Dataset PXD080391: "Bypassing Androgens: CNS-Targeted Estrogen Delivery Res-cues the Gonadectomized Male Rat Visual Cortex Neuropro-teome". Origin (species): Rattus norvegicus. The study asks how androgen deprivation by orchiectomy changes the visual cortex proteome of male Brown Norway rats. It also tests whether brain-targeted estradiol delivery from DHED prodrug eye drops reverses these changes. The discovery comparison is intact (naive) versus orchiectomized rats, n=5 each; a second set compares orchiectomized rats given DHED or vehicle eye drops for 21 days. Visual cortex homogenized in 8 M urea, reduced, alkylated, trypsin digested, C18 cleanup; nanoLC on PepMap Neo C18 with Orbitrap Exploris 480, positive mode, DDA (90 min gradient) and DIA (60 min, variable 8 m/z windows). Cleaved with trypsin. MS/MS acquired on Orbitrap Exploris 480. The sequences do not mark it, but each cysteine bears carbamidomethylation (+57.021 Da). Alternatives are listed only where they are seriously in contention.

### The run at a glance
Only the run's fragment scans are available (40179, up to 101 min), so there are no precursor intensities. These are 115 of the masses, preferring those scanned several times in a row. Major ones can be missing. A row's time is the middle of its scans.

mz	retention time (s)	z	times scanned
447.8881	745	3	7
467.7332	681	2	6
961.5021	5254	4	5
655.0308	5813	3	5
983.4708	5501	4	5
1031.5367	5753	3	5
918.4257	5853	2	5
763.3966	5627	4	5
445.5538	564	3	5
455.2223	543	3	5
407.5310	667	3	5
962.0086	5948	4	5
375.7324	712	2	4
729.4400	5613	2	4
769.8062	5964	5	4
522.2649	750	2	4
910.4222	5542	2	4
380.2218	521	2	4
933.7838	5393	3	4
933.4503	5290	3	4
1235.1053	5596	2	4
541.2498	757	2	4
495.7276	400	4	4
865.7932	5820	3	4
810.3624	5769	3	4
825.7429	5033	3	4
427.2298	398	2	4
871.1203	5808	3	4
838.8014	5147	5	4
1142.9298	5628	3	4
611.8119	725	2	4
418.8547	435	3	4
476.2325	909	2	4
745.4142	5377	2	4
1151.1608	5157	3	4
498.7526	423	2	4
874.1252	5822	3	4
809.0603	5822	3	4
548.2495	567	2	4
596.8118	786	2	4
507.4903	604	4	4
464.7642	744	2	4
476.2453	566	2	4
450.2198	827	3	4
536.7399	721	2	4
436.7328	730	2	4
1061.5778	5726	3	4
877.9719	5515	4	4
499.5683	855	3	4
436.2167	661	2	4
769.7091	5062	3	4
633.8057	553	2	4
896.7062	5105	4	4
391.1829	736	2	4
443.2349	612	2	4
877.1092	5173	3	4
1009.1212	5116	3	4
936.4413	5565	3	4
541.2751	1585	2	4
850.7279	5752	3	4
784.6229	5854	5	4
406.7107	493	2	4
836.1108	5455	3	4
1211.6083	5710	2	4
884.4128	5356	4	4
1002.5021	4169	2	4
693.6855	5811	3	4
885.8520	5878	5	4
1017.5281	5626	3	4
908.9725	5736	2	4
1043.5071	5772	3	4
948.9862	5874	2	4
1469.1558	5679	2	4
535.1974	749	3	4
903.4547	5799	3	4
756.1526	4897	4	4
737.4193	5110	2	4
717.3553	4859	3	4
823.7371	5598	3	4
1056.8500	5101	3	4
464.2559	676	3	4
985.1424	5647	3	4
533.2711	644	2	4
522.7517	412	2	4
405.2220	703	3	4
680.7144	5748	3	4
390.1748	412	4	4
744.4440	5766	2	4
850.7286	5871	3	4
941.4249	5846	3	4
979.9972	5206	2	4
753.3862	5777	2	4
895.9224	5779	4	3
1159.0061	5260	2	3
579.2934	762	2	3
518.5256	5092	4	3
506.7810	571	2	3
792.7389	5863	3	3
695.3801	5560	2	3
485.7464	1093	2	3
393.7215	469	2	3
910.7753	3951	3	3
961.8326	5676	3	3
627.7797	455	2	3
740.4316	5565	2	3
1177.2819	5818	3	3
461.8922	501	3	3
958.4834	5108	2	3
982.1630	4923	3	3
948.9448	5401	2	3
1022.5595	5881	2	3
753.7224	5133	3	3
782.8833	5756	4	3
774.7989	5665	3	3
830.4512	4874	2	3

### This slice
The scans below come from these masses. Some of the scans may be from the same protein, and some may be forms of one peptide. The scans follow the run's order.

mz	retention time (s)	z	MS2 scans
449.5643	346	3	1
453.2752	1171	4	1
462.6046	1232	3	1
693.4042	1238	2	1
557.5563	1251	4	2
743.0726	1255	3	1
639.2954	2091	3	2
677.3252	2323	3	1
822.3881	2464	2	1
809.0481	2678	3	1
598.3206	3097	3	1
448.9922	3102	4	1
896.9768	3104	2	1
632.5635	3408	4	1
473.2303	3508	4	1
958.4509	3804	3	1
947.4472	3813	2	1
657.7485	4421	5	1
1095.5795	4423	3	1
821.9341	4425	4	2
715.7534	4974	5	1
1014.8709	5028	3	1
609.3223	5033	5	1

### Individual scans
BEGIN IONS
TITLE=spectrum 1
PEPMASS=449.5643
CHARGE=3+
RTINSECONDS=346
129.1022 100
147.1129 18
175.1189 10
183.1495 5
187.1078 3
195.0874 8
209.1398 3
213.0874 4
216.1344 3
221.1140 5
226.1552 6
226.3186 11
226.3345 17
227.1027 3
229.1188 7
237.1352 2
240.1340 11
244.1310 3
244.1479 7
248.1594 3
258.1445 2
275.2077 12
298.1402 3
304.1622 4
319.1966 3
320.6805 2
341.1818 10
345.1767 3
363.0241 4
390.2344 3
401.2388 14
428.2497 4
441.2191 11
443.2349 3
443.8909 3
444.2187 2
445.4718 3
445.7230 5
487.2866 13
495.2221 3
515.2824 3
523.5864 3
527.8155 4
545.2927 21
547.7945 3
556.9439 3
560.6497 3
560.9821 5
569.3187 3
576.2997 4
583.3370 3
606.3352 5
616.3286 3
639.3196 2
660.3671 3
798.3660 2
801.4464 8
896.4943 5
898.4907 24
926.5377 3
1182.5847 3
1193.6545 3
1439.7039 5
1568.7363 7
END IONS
Candidate peptides: {"KESKEEAPEATK": "99%"}
Source protein: Microtubule-associated protein 1B (Map1b, P15205)
What each peak is: y1-H2O+ = 129.1022, y5+ = 545.2927, y1+ = 147.1129, b8-H2O++ = 441.2191, b2-H2O+ = 240.1340, y3+ = 319.1966, y2+ = 248.1594, y6+ = 616.3286, precursor-NH3+++ = 443.8909, b3+ = 345.1767, b2+ = 258.1445

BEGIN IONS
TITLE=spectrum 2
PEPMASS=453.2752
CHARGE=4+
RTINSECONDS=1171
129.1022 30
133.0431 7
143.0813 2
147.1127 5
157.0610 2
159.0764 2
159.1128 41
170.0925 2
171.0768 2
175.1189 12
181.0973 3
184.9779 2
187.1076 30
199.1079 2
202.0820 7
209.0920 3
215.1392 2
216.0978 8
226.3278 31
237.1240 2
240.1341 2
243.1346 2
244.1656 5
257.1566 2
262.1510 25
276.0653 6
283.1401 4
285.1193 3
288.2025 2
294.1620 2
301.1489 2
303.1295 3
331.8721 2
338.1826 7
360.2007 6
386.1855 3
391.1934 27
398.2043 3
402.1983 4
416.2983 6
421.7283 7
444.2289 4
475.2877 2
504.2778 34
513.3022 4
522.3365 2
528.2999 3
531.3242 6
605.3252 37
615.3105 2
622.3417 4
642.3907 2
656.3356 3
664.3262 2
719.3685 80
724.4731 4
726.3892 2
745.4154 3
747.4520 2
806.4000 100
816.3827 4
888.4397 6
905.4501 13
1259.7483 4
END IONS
Candidate peptides: {"KSTPLSDTKKPAALKPK": "90%"}
Source protein: Microtubule-associated protein 1B (Map1b, P15205)
What each peak is: y1-H2O+ = 129.1022, y1+ = 147.1127, y2+ = 244.1656, y7+ = 724.4731, y14++ = 747.4520, b2-NH3+ = 199.1079, y12++ = 642.3907
Probably mixed in: VSNTLESR [z=2] - y1+ = 175.1189, b2+ = 187.1076, y2+ = 262.1510, b3+ = 301.1489, y3+ = 391.1934, b4+ = 402.1983, y4+ = 504.2778, y5+ = 605.3252, y6+ = 719.3685, y7+ = 806.4000

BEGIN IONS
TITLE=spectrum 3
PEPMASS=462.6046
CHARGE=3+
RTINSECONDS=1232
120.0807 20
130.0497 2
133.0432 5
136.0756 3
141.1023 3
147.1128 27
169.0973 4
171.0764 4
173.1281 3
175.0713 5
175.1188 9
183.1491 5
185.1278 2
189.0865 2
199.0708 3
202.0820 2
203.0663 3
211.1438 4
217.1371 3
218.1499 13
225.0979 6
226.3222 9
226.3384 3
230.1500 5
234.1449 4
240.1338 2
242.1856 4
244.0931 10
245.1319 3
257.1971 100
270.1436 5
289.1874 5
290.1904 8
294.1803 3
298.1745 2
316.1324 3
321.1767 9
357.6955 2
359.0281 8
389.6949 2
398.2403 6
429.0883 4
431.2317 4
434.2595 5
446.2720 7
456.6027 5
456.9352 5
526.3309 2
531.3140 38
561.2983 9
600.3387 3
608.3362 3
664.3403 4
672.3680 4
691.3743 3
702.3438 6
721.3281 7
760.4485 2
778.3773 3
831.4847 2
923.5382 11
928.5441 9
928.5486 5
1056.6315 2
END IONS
Candidate peptides: {"ESLKPATKPLSSK": "99%"}
Source protein: Microtubule-associated protein 1B (Map1b, P15205)
What each peak is: y5+ = 531.3140, y1+ = 147.1128, y9+ = 928.5441, y3+ = 321.1767, internal KPAT = 398.2403, precursor-NH3+++ = 456.9352, y4+ = 434.2595, internal PAT = 270.1436, precursor-H2O+++ = 456.6027, y2+ = 234.1449, b6-H2O+ = 608.3362, b2-H2O+ = 199.0708, a2+ = 189.0865, internal PLS = 298.1745, y10+ = 1056.6315, y8+ = 831.4847, y7+ = 760.4485

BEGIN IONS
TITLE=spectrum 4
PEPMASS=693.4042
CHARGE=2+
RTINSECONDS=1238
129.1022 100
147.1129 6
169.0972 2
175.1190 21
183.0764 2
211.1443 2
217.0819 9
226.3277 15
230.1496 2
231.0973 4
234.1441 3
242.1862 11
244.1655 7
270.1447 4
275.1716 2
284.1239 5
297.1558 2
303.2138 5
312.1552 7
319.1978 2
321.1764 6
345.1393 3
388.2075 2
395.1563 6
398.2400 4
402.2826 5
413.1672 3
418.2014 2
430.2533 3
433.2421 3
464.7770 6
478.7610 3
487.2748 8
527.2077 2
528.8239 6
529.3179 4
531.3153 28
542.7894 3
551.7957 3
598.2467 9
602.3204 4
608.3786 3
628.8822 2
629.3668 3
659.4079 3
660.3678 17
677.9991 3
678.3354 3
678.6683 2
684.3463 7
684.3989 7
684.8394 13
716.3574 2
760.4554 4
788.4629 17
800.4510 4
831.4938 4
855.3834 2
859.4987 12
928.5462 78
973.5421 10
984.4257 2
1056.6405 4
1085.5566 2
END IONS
The same neutral mass as scan 3, in a different charge state and at about the same time. The peaks in common include that scan's y1+, y2+, y3+, y5+, y7+, y8+, y9+ and y10+.
Candidate peptides: {"ESLKPATKPLSSK": "99%"}
Source protein: Microtubule-associated protein 1B (Map1b, P15205)
What each peak is: y1-H2O+ = 129.1022, y9+ = 928.5462, y5+ = 531.3153, b2+ = 217.0819, b3-H2O+ = 312.1552, precursor-H2O++ = 684.3989, y1+ = 147.1129, y3+ = 321.1764, y10++ = 528.8239, y9++ = 464.7770, y10+ = 1056.6405, internal KPAT = 398.2400, y7+ = 760.4554, internal PAT = 270.1447, y8+ = 831.4938, internal PATKPL = 608.3786, y2+ = 234.1441, y6+ = 659.4079, y12++ = 628.8822

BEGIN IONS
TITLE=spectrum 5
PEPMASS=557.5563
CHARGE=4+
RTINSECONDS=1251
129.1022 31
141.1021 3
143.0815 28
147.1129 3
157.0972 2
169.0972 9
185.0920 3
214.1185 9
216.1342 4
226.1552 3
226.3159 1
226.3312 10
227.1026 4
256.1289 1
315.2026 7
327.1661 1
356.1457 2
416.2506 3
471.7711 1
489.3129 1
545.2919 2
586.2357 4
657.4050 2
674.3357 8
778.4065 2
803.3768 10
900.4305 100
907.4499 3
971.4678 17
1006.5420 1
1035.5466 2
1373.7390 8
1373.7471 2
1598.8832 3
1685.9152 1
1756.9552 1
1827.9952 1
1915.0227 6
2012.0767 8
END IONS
Candidate peptides: {"SKPSAASPKPGALKESSDKVSR": "99%"}
Source protein: Microtubule-associated protein 1B (Map1b, P15205)
What each peak is: y13+ = 1373.7390, y20+ = 2012.0767, y19+ = 1915.0227, b2+ = 216.1342, y15+ = 1598.8832, y8+ = 907.4499, y7+ = 778.4065, b3++ = 157.0972, y9+ = 1035.5466, y17+ = 1756.9552, y16+ = 1685.9152, y20++ = 1006.5420, y18+ = 1827.9952, y4+ = 489.3129
Probably mixed in: AAAPEEETPAK [z=2] - b2+ = 143.0815, y1+ = 147.1129, b3+ = 214.1185, y3+ = 315.2026, y4+ = 416.2506, y5+ = 545.2919, y6+ = 674.3357, y7+ = 803.3768, y8+ = 900.4305, y9+ = 971.4678

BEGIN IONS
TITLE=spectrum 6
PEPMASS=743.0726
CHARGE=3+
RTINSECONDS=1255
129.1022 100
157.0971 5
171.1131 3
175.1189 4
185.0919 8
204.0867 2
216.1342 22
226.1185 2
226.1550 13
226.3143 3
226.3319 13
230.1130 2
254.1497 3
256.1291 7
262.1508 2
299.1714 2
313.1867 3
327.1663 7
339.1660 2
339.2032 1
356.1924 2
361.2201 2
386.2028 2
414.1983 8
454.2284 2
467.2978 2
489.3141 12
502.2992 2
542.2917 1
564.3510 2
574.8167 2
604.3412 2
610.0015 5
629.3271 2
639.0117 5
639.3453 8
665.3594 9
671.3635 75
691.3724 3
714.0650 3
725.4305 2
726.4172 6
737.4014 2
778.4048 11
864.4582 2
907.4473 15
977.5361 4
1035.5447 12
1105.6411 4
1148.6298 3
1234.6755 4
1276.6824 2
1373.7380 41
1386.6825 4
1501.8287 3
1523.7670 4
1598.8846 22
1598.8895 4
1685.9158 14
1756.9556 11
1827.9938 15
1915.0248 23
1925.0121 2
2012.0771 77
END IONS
The same neutral mass as scan 5, at another charge and at about the same time. The peaks in common include that scan's y9+, y13+, y15+, y16+, y17+, y18+, y19+ and y20+.
Candidate peptides: {"SKPSAASPKPGALKESSDKVSR": "99%"}
Source protein: Microtubule-associated protein 1B (Map1b, P15205)
What each peak is: y20+ = 2012.0771, y20+++ = 671.3635, y13+ = 1373.7380, y19+ = 1915.0248, b2+ = 216.1342, y15+ = 1598.8846, y8+ = 907.4473, y18+ = 1827.9938, y16+ = 1685.9158, internal KP = 226.1550, y4+ = 489.3141, y9+ = 1035.5447, y7+ = 778.4048, y17+ = 1756.9556, internal PSAAS = 414.1983, y19+++ isotope = 639.3453, internal PS = 185.0919, internal PSA = 256.1291, internal PSAA = 327.1663, y19+++ = 639.0117, b3++ = 157.0971, y1+ = 175.1189, b3+ = 313.1867, y14+ = 1501.8287, y6+ = 691.3724, y21+++ = 714.0650, y10+ = 1148.6298, y2+ = 262.1508, y12+ = 1276.6824, internal PGA = 226.1185, internal PKPGAL = 564.3510, y8++ = 454.2284, y10++ = 574.8167, y5+ = 604.3412, precursor-NH3+++ = 737.4014, internal SAA = 230.1130, internal PGALK = 467.2978, b7+ = 629.3271, y3+ = 361.2201, internal PGAL = 339.2032, b6+ = 542.2917

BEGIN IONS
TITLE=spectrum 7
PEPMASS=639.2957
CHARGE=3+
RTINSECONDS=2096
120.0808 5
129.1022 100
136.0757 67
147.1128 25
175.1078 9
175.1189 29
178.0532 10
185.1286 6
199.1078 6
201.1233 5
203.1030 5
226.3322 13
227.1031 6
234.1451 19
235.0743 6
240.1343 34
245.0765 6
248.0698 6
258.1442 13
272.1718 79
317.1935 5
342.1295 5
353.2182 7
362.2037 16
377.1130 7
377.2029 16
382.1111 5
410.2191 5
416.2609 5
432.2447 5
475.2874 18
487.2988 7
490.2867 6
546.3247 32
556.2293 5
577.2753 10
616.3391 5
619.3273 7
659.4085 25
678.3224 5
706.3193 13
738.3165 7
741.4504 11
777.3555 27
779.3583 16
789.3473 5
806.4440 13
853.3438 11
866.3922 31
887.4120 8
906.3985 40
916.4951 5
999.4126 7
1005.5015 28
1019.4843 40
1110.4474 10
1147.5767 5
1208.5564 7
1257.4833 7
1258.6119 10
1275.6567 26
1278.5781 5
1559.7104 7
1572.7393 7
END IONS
Candidate peptides: {"TTKTPEDGGYSCEITEK": "90%"}
Source protein: Microtubule-associated protein 1B (Map1b, P15205)
What each peak is: y1-H2O+ = 129.1022, imm. Y = 136.0757, y7+ = 866.3922, y1+ = 147.1128, y3+ = 377.2029, y6+ = 779.3583, y2-H2O+ = 258.1442, a2+ = 175.1078, b9+ = 887.4120, y5+ = 619.3273, internal SCE = 377.1130, y4+ = 490.2867, b2+ = 203.1030, internal PED = 342.1295, b4+ = 432.2447

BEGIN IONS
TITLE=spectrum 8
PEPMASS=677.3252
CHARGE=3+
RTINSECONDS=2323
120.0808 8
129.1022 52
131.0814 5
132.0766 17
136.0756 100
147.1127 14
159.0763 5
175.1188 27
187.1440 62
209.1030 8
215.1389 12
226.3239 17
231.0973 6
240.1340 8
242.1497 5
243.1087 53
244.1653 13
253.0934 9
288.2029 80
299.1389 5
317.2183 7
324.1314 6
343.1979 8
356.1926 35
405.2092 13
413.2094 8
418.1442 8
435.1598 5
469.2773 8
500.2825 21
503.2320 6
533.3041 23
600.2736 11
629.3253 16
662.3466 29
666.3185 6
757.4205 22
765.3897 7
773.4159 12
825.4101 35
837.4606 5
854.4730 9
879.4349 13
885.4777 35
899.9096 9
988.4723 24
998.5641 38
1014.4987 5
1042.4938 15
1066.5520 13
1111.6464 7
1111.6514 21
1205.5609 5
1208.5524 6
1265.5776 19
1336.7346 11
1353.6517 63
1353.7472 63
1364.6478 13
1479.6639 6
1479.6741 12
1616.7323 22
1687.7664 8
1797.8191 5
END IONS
Candidate peptides: {"TIQAHDVGGYYYEKTER": "99%"}
Source protein: Microtubule-associated protein 1B (Map1b, P15205)
What each peak is: imm. Y = 136.0756, a2+ = 187.1440, y6+ = 825.4101, y5+ = 662.3466, y1+ = 175.1188, y7+ = 988.4723, y4+ = 533.3041, y13+ = 1616.7323, y10+ = 1265.5776, b10+ = 1042.4938, y11+ = 1364.6478, b9+ = 879.4349, y3+ = 405.2092, b2+ = 215.1389, y12+ = 1479.6741, y15-NH3++ = 899.9096, y6++ = 413.2094, y14+ = 1687.7664, b3+ = 343.1979, b7+ = 765.3897, b6+ = 666.3185, b13-H2O+ = 1479.6639, y9+ = 1208.5524, internal AHD = 324.1314, y15-H2O+ = 1797.8191, a10+ = 1014.4987, b11+ = 1205.5609
Probably mixed in: NQLLQKEPDLR [z=2] - b2+ = 243.1087, y2+ = 288.2029, b3+ = 356.1926, b4+ = 469.2773, y4+ = 500.2825, y5+ = 629.3253, y6+ = 757.4205, b7+ = 854.4730, y7+ = 885.4777, y8+ = 998.5641, b9+ = 1066.5520, y9+ = 1111.6464

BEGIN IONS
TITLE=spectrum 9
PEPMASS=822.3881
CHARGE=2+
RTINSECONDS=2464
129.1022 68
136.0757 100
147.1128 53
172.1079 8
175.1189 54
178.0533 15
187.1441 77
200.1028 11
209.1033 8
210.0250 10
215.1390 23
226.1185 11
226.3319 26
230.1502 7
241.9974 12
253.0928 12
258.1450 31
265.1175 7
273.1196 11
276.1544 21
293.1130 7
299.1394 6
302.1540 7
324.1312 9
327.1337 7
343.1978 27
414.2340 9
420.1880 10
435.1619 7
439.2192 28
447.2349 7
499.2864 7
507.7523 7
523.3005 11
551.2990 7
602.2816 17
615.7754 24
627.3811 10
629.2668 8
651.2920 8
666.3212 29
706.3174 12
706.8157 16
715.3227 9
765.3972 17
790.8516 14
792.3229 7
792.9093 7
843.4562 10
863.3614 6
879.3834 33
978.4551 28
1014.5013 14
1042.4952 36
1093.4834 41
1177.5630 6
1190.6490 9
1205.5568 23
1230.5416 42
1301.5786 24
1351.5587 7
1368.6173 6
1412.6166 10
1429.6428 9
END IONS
Against scan 8, this peptide measures about 386.19 Da lighter. Shared peaks include scan 8's b2+, b3+, b6+, b10+ and b11+. Moved by the same mass: that scan's y4+ to 147.1128 (y1+ here), y5+ to 276.1544 (y2+ here), y6+ to 439.2192 (y3+ here), y7+ to 602.2816 (y4+ here), y10+ to 879.3834 (y7+ here).
Candidate peptides: {"TIQAHDVGGYYYEK": "99%"}
Source protein: Microtubule-associated protein 1B (Map1b, P15205)
What each peak is: imm. Y = 136.0757, a2+ = 187.1441, y1-H2O+ = 129.1022, y1+ = 147.1128, y10+ = 1230.5416, y9+ = 1093.4834, b10+ = 1042.4952, y7+ = 879.3834, y2-H2O+ = 258.1450, b6+ = 666.3212, y8+ = 978.4551, y3+ = 439.2192, b3+ = 343.1978, y11+ = 1301.5786, y10++ = 615.7754, b11+ = 1205.5568, b2+ = 215.1390, y2+ = 276.1544, y4+ = 602.2816, y12-NH3++ = 706.8157, a10+ = 1014.5013, y12-H2O++ = 706.3174, internal HD = 253.0928, internal QA = 200.1028, a5+ = 523.3005, y12-NH3+ = 1412.6166, b4+ = 414.2340, y12++ = 715.3227, y12+ = 1429.6428, internal AHD = 324.1312, internal AH = 209.1033, y11++ = 651.2920, internal QA-CO = 172.1079, b5+ = 551.2990, internal YY = 327.1337, internal YE-CO = 265.1175, internal YE = 293.1130, b12+ = 1368.6173, internal YY-CO = 299.1394, a11+ = 1177.5630

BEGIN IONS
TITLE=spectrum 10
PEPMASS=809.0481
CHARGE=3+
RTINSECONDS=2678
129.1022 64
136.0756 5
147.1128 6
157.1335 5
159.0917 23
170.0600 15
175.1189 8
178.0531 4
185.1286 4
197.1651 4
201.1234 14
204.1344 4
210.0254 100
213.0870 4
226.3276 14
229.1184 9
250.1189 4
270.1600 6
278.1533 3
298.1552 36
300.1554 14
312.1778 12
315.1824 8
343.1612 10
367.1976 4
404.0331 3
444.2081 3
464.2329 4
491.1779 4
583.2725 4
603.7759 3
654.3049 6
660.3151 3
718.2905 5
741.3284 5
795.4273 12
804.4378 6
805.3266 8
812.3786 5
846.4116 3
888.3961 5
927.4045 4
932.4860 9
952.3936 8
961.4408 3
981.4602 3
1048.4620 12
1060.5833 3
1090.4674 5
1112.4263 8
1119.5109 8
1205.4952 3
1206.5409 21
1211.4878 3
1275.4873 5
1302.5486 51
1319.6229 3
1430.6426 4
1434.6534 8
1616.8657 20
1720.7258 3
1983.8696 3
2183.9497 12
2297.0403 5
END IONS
Candidate peptides: {"KIAELEEERSQGSTSNSDWMK": "90%"}
Source protein: Microtubule-associated protein 1B (Map1b, P15205)
What each peak is: y1-H2O+ = 129.1022, imm. W = 159.0917, b7-H2O+ = 795.4273, y19+ = 2183.9497, y1+ = 147.1128, y20+ = 2297.0403, y3+ = 464.2329, b18++ = 981.4602, y17+ = 1983.8696, y2+ = 278.1533
Probably mixed in: WKPDYDSAASEYGK [z=2] - y2+ = 204.1344, b2+ = 315.1824, y3+ = 367.1976, y5+ = 583.2725, y6+ = 654.3049, y8+ = 812.3786, y9+ = 927.4045, y10+ = 1090.4674, y11+ = 1205.4952, y12+ = 1302.5486, y13+ = 1430.6426

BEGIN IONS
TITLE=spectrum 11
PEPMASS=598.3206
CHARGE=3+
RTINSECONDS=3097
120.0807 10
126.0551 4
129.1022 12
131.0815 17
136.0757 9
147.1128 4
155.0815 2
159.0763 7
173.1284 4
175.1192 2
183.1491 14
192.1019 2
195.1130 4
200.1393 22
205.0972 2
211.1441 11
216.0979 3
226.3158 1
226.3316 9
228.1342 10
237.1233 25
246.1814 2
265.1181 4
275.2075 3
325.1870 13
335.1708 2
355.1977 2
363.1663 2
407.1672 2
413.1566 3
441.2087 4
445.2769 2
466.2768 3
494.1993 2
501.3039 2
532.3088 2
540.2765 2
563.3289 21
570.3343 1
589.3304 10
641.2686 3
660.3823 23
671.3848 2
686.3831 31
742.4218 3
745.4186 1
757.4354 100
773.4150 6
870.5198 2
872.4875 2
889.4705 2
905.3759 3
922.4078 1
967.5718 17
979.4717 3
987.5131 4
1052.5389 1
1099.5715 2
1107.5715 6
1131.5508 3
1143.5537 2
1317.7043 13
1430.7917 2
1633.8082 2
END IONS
Candidate peptides: {"SAGFIPIKEDFSPEKK": "99%"}
Source protein: Microtubule-associated protein 1B (Map1b, P15205)
What each peak is: b7+ = 686.3831, a2+ = 131.0815, y11+ = 1317.7043, y1-H2O+ = 129.1022, imm. F = 120.0807, b2+ = 159.0763, y9+ = 1107.5715, y1+ = 147.1128, y8+ = 979.4717, y2+ = 275.2075, b3+ = 216.0979, y4+ = 501.3039, a4+ = 335.1708, y12+ = 1430.7917, internal PEK = 355.1977, b4+ = 363.1663
Probably mixed in: NLPLPPPPPPR [z=2] - y1+ = 175.1192, b2+ = 228.1342, b3+ = 325.1870, y4+ = 466.2768, y5+ = 563.3289, y6+ = 660.3823, y7+ = 757.4354, y8+ = 870.5198, y9+ = 967.5718

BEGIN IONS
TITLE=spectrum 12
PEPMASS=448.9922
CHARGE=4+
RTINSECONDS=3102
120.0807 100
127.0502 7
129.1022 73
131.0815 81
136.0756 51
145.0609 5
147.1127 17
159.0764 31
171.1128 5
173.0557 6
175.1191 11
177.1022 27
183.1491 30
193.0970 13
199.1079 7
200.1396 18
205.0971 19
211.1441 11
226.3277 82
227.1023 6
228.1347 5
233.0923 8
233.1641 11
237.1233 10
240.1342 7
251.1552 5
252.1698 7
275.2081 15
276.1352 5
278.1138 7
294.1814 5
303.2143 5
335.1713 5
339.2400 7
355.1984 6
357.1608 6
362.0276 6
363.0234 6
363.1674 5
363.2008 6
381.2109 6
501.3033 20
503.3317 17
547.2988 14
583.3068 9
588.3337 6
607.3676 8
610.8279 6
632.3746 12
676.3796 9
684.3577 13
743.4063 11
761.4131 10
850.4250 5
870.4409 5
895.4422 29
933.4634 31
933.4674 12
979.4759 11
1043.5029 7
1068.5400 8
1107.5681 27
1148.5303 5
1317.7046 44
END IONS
The same neutral mass as scan 11, at another charge and at about the same time. Shared peaks include that scan's b2+, b4+, y1+, y2+, y4+, y8+, y9+ and y11+.
Candidate peptides: {"SAGFIPIKEDFSPEKK": "99%"}
Source protein: Microtubule-associated protein 1B (Map1b, P15205)
What each peak is: imm. F = 120.0807, a2+ = 131.0815, y1-H2O+ = 129.1022, y11+ = 1317.7046, b2+ = 159.0764, y9+ = 1107.5681, y4+ = 501.3033, y1+ = 147.1127, y2+ = 275.2081, y8+ = 979.4759, internal PIKED = 583.3068, internal PIK = 339.2400, y10++ = 610.8279, internal PEK = 355.1984, y5+ = 588.3337, a4+ = 335.1713, y4++ = 251.1552, b4+ = 363.1674, internal AGF = 276.1352, y7+ = 850.4250

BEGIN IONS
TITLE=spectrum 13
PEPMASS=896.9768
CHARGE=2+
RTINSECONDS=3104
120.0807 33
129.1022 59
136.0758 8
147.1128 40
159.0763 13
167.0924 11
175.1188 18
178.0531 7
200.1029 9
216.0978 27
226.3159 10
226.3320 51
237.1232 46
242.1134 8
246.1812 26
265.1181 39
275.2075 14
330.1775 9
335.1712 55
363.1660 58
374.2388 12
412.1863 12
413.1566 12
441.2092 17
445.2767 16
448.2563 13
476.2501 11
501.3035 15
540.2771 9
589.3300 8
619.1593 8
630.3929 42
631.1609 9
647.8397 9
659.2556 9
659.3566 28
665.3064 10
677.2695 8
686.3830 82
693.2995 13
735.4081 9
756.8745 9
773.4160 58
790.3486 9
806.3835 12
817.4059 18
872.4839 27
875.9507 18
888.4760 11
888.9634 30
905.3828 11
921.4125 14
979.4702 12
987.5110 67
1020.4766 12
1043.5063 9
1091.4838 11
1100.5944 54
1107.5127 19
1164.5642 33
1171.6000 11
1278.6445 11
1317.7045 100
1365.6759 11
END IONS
The same neutral mass as scan 12, in a different charge state and at about the same time. The peaks in common include that scan's b2+, b4+, y1+, y2+, y4+, y8+ and y11+.
Candidate peptides: {"SAGFIPIKEDFSPEKK": "99%"}
Source protein: Microtubule-associated protein 1B (Map1b, P15205)
What each peak is: y11+ = 1317.7045, b7+ = 686.3830, y1-H2O+ = 129.1022, b4+ = 363.1660, a4+ = 335.1712, y1+ = 147.1128, imm. F = 120.0807, y11++ = 659.3566, b3+ = 216.0978, y4+ = 501.3035, y2+ = 275.2075, a5+ = 448.2563, b2+ = 159.0763, y8+ = 979.4702, b5+ = 476.2501, y6+ = 735.4081

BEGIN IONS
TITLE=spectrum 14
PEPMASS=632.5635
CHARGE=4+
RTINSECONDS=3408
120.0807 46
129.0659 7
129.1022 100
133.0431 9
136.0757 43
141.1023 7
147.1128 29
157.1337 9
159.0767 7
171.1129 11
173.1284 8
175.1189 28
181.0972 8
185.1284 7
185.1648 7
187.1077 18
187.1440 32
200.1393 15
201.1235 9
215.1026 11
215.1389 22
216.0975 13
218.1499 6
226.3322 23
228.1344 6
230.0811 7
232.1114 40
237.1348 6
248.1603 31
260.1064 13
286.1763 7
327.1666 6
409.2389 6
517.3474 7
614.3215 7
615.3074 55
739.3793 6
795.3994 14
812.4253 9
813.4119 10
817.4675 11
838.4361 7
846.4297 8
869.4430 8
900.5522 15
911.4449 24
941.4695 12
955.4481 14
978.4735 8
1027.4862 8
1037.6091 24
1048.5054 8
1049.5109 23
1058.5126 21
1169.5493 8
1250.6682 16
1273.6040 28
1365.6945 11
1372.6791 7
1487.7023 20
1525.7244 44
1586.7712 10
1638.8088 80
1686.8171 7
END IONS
Candidate peptides: {"KLGGDGSPTQVDVSQFGSFKEDTK": "90%"}
Source protein: Microtubule-associated protein 1B (Map1b, P15205)
What each peak is: y1-H2O+ = 129.1022, b7+ = 615.3074, imm. F = 120.0807, y2+ = 248.1603, y1+ = 147.1128, y11+ = 1273.6040, y8+ = 911.4449, y9+ = 1058.5126, y13+ = 1487.7023, b9-H2O+ = 795.3994, b10+ = 941.4695, b9+ = 813.4119, y14+ = 1586.7712, y10-NH3+ = 1169.5493, b3-H2O++ = 141.1023, y12+ = 1372.6791, internal LGG = 228.1344, internal PTQ = 327.1666

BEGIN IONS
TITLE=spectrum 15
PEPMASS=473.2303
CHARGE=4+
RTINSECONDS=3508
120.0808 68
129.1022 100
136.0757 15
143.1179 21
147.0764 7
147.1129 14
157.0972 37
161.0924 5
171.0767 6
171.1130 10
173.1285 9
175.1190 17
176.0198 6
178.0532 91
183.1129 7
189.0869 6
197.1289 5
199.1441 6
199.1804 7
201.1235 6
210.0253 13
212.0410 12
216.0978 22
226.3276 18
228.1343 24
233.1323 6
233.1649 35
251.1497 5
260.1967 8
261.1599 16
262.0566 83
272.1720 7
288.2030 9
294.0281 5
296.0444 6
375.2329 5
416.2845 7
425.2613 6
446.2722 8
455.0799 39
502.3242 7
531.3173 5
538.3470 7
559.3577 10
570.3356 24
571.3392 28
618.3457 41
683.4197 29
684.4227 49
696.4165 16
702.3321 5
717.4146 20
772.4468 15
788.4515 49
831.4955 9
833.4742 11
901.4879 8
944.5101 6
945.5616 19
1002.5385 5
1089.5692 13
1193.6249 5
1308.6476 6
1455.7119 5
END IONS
Candidate peptides: {"SSM[Oxidation]LFDTMQHHLALSR": "85%"}
Source protein: Microtubule-associated protein 1B (Map1b, P15205)
What each peak is: imm. F = 120.0808, y1+ = 175.1190, y6+ = 696.4165, y7+ = 833.4742, y5+ = 559.3577, y4+ = 446.2722, a2+ = 147.0764, y8-NH3+ = 944.5101, y11+ = 1308.6476, y10+ = 1193.6249, y3+ = 375.2329, y12+ = 1455.7119

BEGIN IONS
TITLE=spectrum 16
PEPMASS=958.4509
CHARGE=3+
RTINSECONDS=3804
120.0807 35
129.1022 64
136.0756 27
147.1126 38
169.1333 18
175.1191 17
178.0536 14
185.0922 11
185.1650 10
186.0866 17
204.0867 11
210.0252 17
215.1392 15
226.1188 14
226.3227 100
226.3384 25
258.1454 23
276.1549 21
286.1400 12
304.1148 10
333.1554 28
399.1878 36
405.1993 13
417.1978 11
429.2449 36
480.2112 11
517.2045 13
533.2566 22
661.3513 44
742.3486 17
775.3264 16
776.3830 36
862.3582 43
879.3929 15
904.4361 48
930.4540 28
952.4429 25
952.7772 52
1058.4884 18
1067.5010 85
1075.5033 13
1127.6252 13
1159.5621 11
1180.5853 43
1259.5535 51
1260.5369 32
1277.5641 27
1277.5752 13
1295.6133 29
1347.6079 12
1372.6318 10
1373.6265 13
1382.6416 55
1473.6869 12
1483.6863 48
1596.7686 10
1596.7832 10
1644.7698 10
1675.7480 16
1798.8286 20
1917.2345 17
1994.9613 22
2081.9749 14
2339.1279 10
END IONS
Candidate peptides: {"QGFSDKESPVSDLTSDLYQDKQEEK": "99%"}
Source protein: Microtubule-associated protein 1B (Map1b, P15205)
What each peak is: y8+ = 1067.5010, y1-H2O+ = 129.1022, y11+ = 1382.6416, precursor-NH3+++ = 952.7772, b12-H2O+ = 1259.5535, y12+ = 1483.6863, y7+ = 904.4361, y5+ = 661.3513, b8-NH3+ = 862.3582, y9+ = 1180.5853, y1+ = 147.1126, y6+ = 776.3830, internal PVSD = 399.1878, imm. F = 120.0807, b12-NH3+ = 1260.5369, y10+ = 1295.6133, b3+ = 333.1554, imm. Y = 136.0756, b12+ = 1277.5641, precursor-H2O+++ = 952.4429, y2-H2O+ = 258.1454, y17+ = 1994.9613, y4+ = 533.2566, y2+ = 276.1549, y15+ = 1798.8286, b10-NH3+ = 1058.4884, b2+ = 186.0866, y12++ = 742.3486, b7-NH3+ = 775.3264, b16-H2O+ = 1675.7480, internal LT = 215.1392, b8+ = 879.3929, y18+ = 2081.9749, b10+ = 1075.5033, b5-H2O+ = 517.2045, y3+ = 405.1993, b13-NH3+ = 1373.6265, b14-H2O+ = 1473.6869, internal SDLT = 417.1978, b9-NH3++ = 480.2112, internal SP = 185.0922, b13-H2O+ = 1372.6318, internal TSD = 304.1148, y20+ = 2339.1279, y13+ = 1596.7686

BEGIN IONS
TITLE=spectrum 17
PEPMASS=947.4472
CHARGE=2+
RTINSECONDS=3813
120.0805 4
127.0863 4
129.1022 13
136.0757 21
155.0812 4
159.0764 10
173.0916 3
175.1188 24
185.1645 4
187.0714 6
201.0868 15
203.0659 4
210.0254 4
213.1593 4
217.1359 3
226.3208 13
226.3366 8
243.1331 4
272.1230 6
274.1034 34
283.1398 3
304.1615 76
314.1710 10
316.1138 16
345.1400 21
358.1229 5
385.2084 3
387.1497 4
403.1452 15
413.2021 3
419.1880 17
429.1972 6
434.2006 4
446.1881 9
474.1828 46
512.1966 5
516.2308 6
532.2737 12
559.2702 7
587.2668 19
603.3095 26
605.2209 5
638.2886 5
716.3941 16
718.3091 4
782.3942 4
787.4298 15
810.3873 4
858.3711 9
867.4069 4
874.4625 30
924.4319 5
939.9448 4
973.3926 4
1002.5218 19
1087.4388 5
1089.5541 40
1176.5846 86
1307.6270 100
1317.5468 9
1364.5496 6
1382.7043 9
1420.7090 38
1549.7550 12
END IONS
Candidate peptides: {"ASDAEIMSSQSALALDER": "99%"}
Source protein: Microtubule-associated protein 1B (Map1b, P15205)
What each peak is: y12+ = 1307.6270, y11+ = 1176.5846, y2+ = 304.1615, b5+ = 474.1828, y10+ = 1089.5541, y13+ = 1420.7090, b3+ = 274.1034, y8+ = 874.4625, y5+ = 603.3095, y1+ = 175.1188, b4+ = 345.1400, b6+ = 587.2668, y9+ = 1002.5218, y3+ = 419.1880, internal DAE = 316.1138, y6+ = 716.3941, internal AE = 201.0868, y7+ = 787.4298, internal SDAE = 403.1452, y4+ = 532.2737, y14+ = 1549.7550, internal AEI = 314.1710, b2+ = 159.0764, a5+ = 446.1881, a6+ = 559.2702, internal DA = 187.0714, internal DAEI = 429.1972, b7+ = 718.3091, internal EI = 243.1331, internal SD = 203.0659, internal AE-CO = 173.0916

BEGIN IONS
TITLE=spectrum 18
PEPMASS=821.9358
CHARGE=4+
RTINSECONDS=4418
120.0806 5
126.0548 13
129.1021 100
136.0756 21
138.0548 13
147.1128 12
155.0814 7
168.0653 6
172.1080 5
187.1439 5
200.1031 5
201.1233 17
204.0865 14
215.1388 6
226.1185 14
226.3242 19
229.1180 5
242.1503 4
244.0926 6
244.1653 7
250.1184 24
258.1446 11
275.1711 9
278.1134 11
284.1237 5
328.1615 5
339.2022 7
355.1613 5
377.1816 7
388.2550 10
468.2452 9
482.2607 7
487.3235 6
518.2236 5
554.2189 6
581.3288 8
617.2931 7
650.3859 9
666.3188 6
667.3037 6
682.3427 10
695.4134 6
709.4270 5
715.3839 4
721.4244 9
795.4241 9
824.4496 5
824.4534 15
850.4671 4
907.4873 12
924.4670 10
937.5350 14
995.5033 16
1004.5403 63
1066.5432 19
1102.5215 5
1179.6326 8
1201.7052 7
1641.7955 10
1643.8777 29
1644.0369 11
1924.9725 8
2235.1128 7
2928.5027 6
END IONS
Candidate peptides: {"DIKPQLELIEDEEKLKETEPGEAYVIQK": "99%"}
Source protein: Microtubule-associated protein 1B (Map1b, P15205)
What each peak is: y1-H2O+ = 129.1021, y9+ = 1004.5403, imm. Y = 136.0756, a2+ = 201.1233, b8+ = 937.5350, y8+ = 907.4873, y1+ = 147.1128, y2-NH3+ = 258.1446, y12++ = 682.3427, y3+ = 388.2550, y2+ = 275.1711, y6+ = 721.4244, y5+ = 650.3859, internal PQLE = 468.2452, b10-H2O++ = 581.3288, y4++ = 244.1653, b3-H2O+ = 339.2022, internal PGEAYV = 617.2931, y19+ = 2235.1128, y25+ = 2928.5027, b6+ = 695.4134, y4+ = 487.3235, internal EPG = 284.1237, b2+ = 229.1180, b7+ = 824.4496, internal PGEA = 355.1613, internal PGEAY = 518.2236, y7+ = 850.4671

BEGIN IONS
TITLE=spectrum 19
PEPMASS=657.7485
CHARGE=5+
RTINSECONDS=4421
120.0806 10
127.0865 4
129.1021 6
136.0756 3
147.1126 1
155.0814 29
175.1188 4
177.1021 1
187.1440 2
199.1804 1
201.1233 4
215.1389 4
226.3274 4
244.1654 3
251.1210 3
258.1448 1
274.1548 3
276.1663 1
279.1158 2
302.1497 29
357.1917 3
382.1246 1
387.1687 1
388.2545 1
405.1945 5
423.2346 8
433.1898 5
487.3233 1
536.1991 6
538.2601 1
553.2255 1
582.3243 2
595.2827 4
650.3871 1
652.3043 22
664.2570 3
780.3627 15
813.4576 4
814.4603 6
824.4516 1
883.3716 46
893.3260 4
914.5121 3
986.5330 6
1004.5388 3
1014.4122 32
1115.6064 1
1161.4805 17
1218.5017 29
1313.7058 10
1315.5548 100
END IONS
Same neutral mass as scan 18, at another charge and at about the same time. The peaks in common include scan 18's b7+, y1+, y3+, y4+, y4++, y5+ and y9+.
Candidate peptides: {"DIKPQLELIEDEEKLKETEPGEAYVIQK": "90%"}
Source protein: Microtubule-associated protein 1B (Map1b, P15205)
What each peak is: y9-H2O+ = 986.5330, y1-H2O+ = 129.1021, a2+ = 201.1233, imm. Y = 136.0756, y4++ = 244.1654, y9+ = 1004.5388, b5+ = 582.3243, b7+ = 824.4516, y3+ = 388.2545, y1+ = 147.1126, y5+ = 650.3871, y4+ = 487.3233, y2-NH3+ = 258.1448

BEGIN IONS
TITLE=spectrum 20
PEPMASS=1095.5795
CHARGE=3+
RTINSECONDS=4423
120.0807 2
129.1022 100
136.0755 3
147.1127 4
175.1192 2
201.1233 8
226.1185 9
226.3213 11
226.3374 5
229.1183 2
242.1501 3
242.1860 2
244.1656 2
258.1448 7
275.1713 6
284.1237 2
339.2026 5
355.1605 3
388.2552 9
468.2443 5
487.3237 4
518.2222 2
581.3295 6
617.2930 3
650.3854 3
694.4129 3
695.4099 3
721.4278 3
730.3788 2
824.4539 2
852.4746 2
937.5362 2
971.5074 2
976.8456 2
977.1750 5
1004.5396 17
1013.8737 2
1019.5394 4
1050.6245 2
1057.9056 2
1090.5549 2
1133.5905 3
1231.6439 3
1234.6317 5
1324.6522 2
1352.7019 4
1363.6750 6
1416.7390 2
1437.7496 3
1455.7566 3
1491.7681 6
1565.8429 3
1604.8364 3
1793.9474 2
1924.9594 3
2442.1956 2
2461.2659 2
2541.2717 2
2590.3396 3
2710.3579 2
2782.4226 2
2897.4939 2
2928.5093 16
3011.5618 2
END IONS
The same neutral mass as scan 18, at another charge and at about the same time. The peaks in common include that scan's y2+, y3+, y4+, y4++, y5+, y6+, y9+ and y25+.
Candidate peptides: {"DIKPQLELIEDEEKLKETEPGEAYVIQK": "99%"}
Source protein: Microtubule-associated protein 1B (Map1b, P15205)
What each peak is: y1-H2O+ = 129.1022, y9+ = 1004.5396, y25+ = 2928.5093, y3+ = 388.2552, internal PQ = 226.1185, a2+ = 201.1233, y2-NH3+ = 258.1448, y13+ = 1491.7681, y2+ = 275.1713, y12+ = 1363.6750, b10-H2O++ = 581.3295, y25+++ isotope = 977.1750, b3-H2O+ = 339.2026, internal PQLE = 468.2443, y11+ = 1234.6317, y4+ = 487.3237, y1+ = 147.1127, y26+++ = 1019.5394, internal PGEAYV = 617.2930, internal QL = 242.1501, y22+ = 2590.3396, y10+ = 1133.5905, b6+ = 695.4099, internal PGEA = 355.1605, y5+ = 650.3854, y25-H2O++ = 1455.7566, y6+ = 721.4278, imm. Y = 136.0755, internal PQLELI = 694.4129, y14+ = 1604.8364, b7+ = 824.4539, internal PGEAY = 518.2222, internal EPG = 284.1237, internal IK = 242.1860, b15+ = 1793.9474, b9+ = 1050.6245, b2+ = 229.1183, b25+ = 2897.4939, b8+ = 937.5362, y25+++ = 976.8456, y4++ = 244.1656, y21+ = 2461.2659

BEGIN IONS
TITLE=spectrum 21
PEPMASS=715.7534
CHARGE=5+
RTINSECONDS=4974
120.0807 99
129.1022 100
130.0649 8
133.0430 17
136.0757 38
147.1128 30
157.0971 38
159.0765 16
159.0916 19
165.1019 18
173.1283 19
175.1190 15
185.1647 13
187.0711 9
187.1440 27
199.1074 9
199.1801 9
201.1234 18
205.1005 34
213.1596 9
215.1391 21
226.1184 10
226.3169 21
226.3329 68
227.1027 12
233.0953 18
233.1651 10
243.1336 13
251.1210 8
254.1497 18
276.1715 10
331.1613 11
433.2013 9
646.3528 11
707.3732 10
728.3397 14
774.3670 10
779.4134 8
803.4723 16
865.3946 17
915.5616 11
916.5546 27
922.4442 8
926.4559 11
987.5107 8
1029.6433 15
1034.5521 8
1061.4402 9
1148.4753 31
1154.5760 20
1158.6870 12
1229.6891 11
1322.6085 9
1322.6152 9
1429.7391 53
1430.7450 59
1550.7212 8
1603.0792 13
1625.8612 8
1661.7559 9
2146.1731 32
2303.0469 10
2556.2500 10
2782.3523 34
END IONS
Candidate peptides: {"ASLTLFCPEEGDWKNSNLDRHNLQDFINIK": "60%"}
Source protein: Microtubule-associated protein 1B (Map1b, P15205), if the peptide is right
What each peak is: y1-H2O+ = 129.1022, imm. F = 120.0807, y23+ = 2782.3523, y1+ = 147.1128, imm. W = 159.0916, b3-H2O+ = 254.1497, imm. C(cam) = 133.0430, b2+ = 159.0765, y21+ = 2556.2500, y13+ = 1625.8612

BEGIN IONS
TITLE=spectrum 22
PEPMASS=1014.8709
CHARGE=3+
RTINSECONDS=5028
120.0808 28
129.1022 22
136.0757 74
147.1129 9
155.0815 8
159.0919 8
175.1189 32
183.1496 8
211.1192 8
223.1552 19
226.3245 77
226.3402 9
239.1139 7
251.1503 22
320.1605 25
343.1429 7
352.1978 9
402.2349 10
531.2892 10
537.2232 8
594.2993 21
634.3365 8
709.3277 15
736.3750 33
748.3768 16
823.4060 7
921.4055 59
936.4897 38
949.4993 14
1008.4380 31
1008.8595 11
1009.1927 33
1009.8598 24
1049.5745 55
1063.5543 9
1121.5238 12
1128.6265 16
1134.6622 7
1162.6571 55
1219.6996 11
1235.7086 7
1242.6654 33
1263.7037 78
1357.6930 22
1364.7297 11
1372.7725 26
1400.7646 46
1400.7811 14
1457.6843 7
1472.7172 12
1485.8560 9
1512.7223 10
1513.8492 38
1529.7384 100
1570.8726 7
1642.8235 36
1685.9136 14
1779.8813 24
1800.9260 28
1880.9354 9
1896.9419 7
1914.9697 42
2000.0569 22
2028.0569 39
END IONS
Candidate peptides: {"HLDRVDSILLTHIGDDNLPGINSMLQR": "90%"}
Source protein: Microtubule-associated protein 1B (Map1b, P15205)
What each peak is: y14+ = 1529.7384, b11+ = 1263.7037, b9+ = 1049.5745, b10+ = 1162.6571, b12+ = 1400.7646, b17+ = 1914.9697, b18+ = 2028.0569, b13+ = 1513.8492, b8+ = 936.4897, y15+ = 1642.8235, precursor-NH3+++ = 1009.1927, b6+ = 736.3750, y11+ = 1242.6654, y1+ = 175.1189, b16+ = 1800.9260, a12+ = 1372.7725, y16+ = 1779.8813, a18+ = 2000.0569, b2+ = 251.1503, y12+ = 1357.6930, a2+ = 223.1552, y10+ = 1128.6265, y6+ = 748.3768, y13+ = 1472.7172, precursor-H2O+++ = 1008.8595, y14-NH3+ = 1512.7223, internal LTH = 352.1978, y17+ = 1880.9354, a13+ = 1485.8560, internal TH-CO = 211.1192, y5+ = 634.3365, internal PG = 155.0815, b7+ = 823.4060, b17-H2O+ = 1896.9419, b14+ = 1570.8726, a11+ = 1235.7086, internal TH = 239.1139, a10+ = 1134.6622

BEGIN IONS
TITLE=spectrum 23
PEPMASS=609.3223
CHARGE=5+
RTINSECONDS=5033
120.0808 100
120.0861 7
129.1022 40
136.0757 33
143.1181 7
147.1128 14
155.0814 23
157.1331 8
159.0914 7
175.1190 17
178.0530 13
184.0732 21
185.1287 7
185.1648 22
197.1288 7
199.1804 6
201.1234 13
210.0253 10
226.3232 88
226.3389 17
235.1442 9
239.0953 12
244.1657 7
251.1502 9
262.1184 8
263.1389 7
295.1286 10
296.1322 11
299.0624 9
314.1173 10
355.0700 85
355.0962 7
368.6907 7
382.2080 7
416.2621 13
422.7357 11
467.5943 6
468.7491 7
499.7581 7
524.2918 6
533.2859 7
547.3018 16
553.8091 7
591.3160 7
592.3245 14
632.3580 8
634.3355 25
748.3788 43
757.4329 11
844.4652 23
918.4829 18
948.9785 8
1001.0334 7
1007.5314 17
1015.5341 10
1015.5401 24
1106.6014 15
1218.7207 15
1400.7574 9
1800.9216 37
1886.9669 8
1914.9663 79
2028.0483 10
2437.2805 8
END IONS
Same neutral mass as scan 22, at another charge and at about the same time. Recurring here: scan 22's b2+, b12+, b16+, b17+, b18+, y1+, y5+ and y6+.
Candidate peptides: {"HLDRVDSILLTHIGDDNLPGINSMLQR": "99%"}
Source protein: Microtubule-associated protein 1B (Map1b, P15205)
What each peak is: b17+ = 1914.9663, y6+ = 748.3788, b16+ = 1800.9216, y5+ = 634.3355, y8+ = 918.4829, y1+ = 175.1190, y4+ = 547.3018, y3+ = 416.2621, b13++ = 757.4329, y9+ = 1015.5341, b18+ = 2028.0483, b2+ = 251.1502, b12+ = 1400.7574, a17+ = 1886.9669, b17-H2O++ = 948.9785, b11++ = 632.3580, internal NLPG = 382.2080, b6++ = 368.6907, y9-NH3++ = 499.7581, b8++ = 468.7491, b14+++ = 524.2918, b12+++ = 467.5943

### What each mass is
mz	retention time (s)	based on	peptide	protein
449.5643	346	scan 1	KESKEEAPEATK	Map1b
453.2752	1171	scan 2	KSTPLSDTKKPAALKPK	Map1b
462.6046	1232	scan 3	ESLKPATKPLSSK	Map1b
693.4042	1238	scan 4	ESLKPATKPLSSK	Map1b
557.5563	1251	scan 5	SKPSAASPKPGALKESSDKVSR	Map1b
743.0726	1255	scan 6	SKPSAASPKPGALKESSDKVSR	Map1b
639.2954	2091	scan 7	TTKTPEDGGYSCEITEK	Map1b
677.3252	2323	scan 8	TIQAHDVGGYYYEKTER	Map1b
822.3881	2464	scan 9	TIQAHDVGGYYYEK	Map1b
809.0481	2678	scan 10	KIAELEEERSQGSTSNSDWMK	Map1b
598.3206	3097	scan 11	SAGFIPIKEDFSPEKK	Map1b
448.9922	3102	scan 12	SAGFIPIKEDFSPEKK	Map1b
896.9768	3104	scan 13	SAGFIPIKEDFSPEKK	Map1b
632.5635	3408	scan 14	KLGGDGSPTQVDVSQFGSFKEDTK	Map1b
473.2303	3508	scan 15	SSM[Oxidation]LFDTMQHHLALSR	Map1b
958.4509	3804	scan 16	QGFSDKESPVSDLTSDLYQDKQEEK	Map1b
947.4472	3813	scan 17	ASDAEIMSSQSALALDER	Map1b
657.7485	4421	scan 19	DIKPQLELIEDEEKLKETEPGEAYVIQK	Map1b
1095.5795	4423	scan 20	DIKPQLELIEDEEKLKETEPGEAYVIQK	Map1b
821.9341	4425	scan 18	DIKPQLELIEDEEKLKETEPGEAYVIQK	Map1b
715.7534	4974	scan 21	ASLTLFCPEEGDWKNSNLDRHNLQDFINIK (uncertain)	Map1b, if the peptide is right
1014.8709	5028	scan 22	HLDRVDSILLTHIGDDNLPGINSMLQR	Map1b
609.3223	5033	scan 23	HLDRVDSILLTHIGDDNLPGINSMLQR	Map1b

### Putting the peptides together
- Scans 1, 2, 3, 4, 5, 6, 7, 8, 9, 10, 11, 12, 13, 14, 15, 16, 17, 18, 19, 20, 22 and 23: 15 peptides of Microtubule-associated protein 1B (Map1b, P15205). These scans cover residues 300-347, 543-555, 559-570, 739-755, 846-873, 1429-1511, 1827-1842, 1888-1904, 1922-1938 and 2258-2279 of its 2461 residues. Scan 21 may belong here too.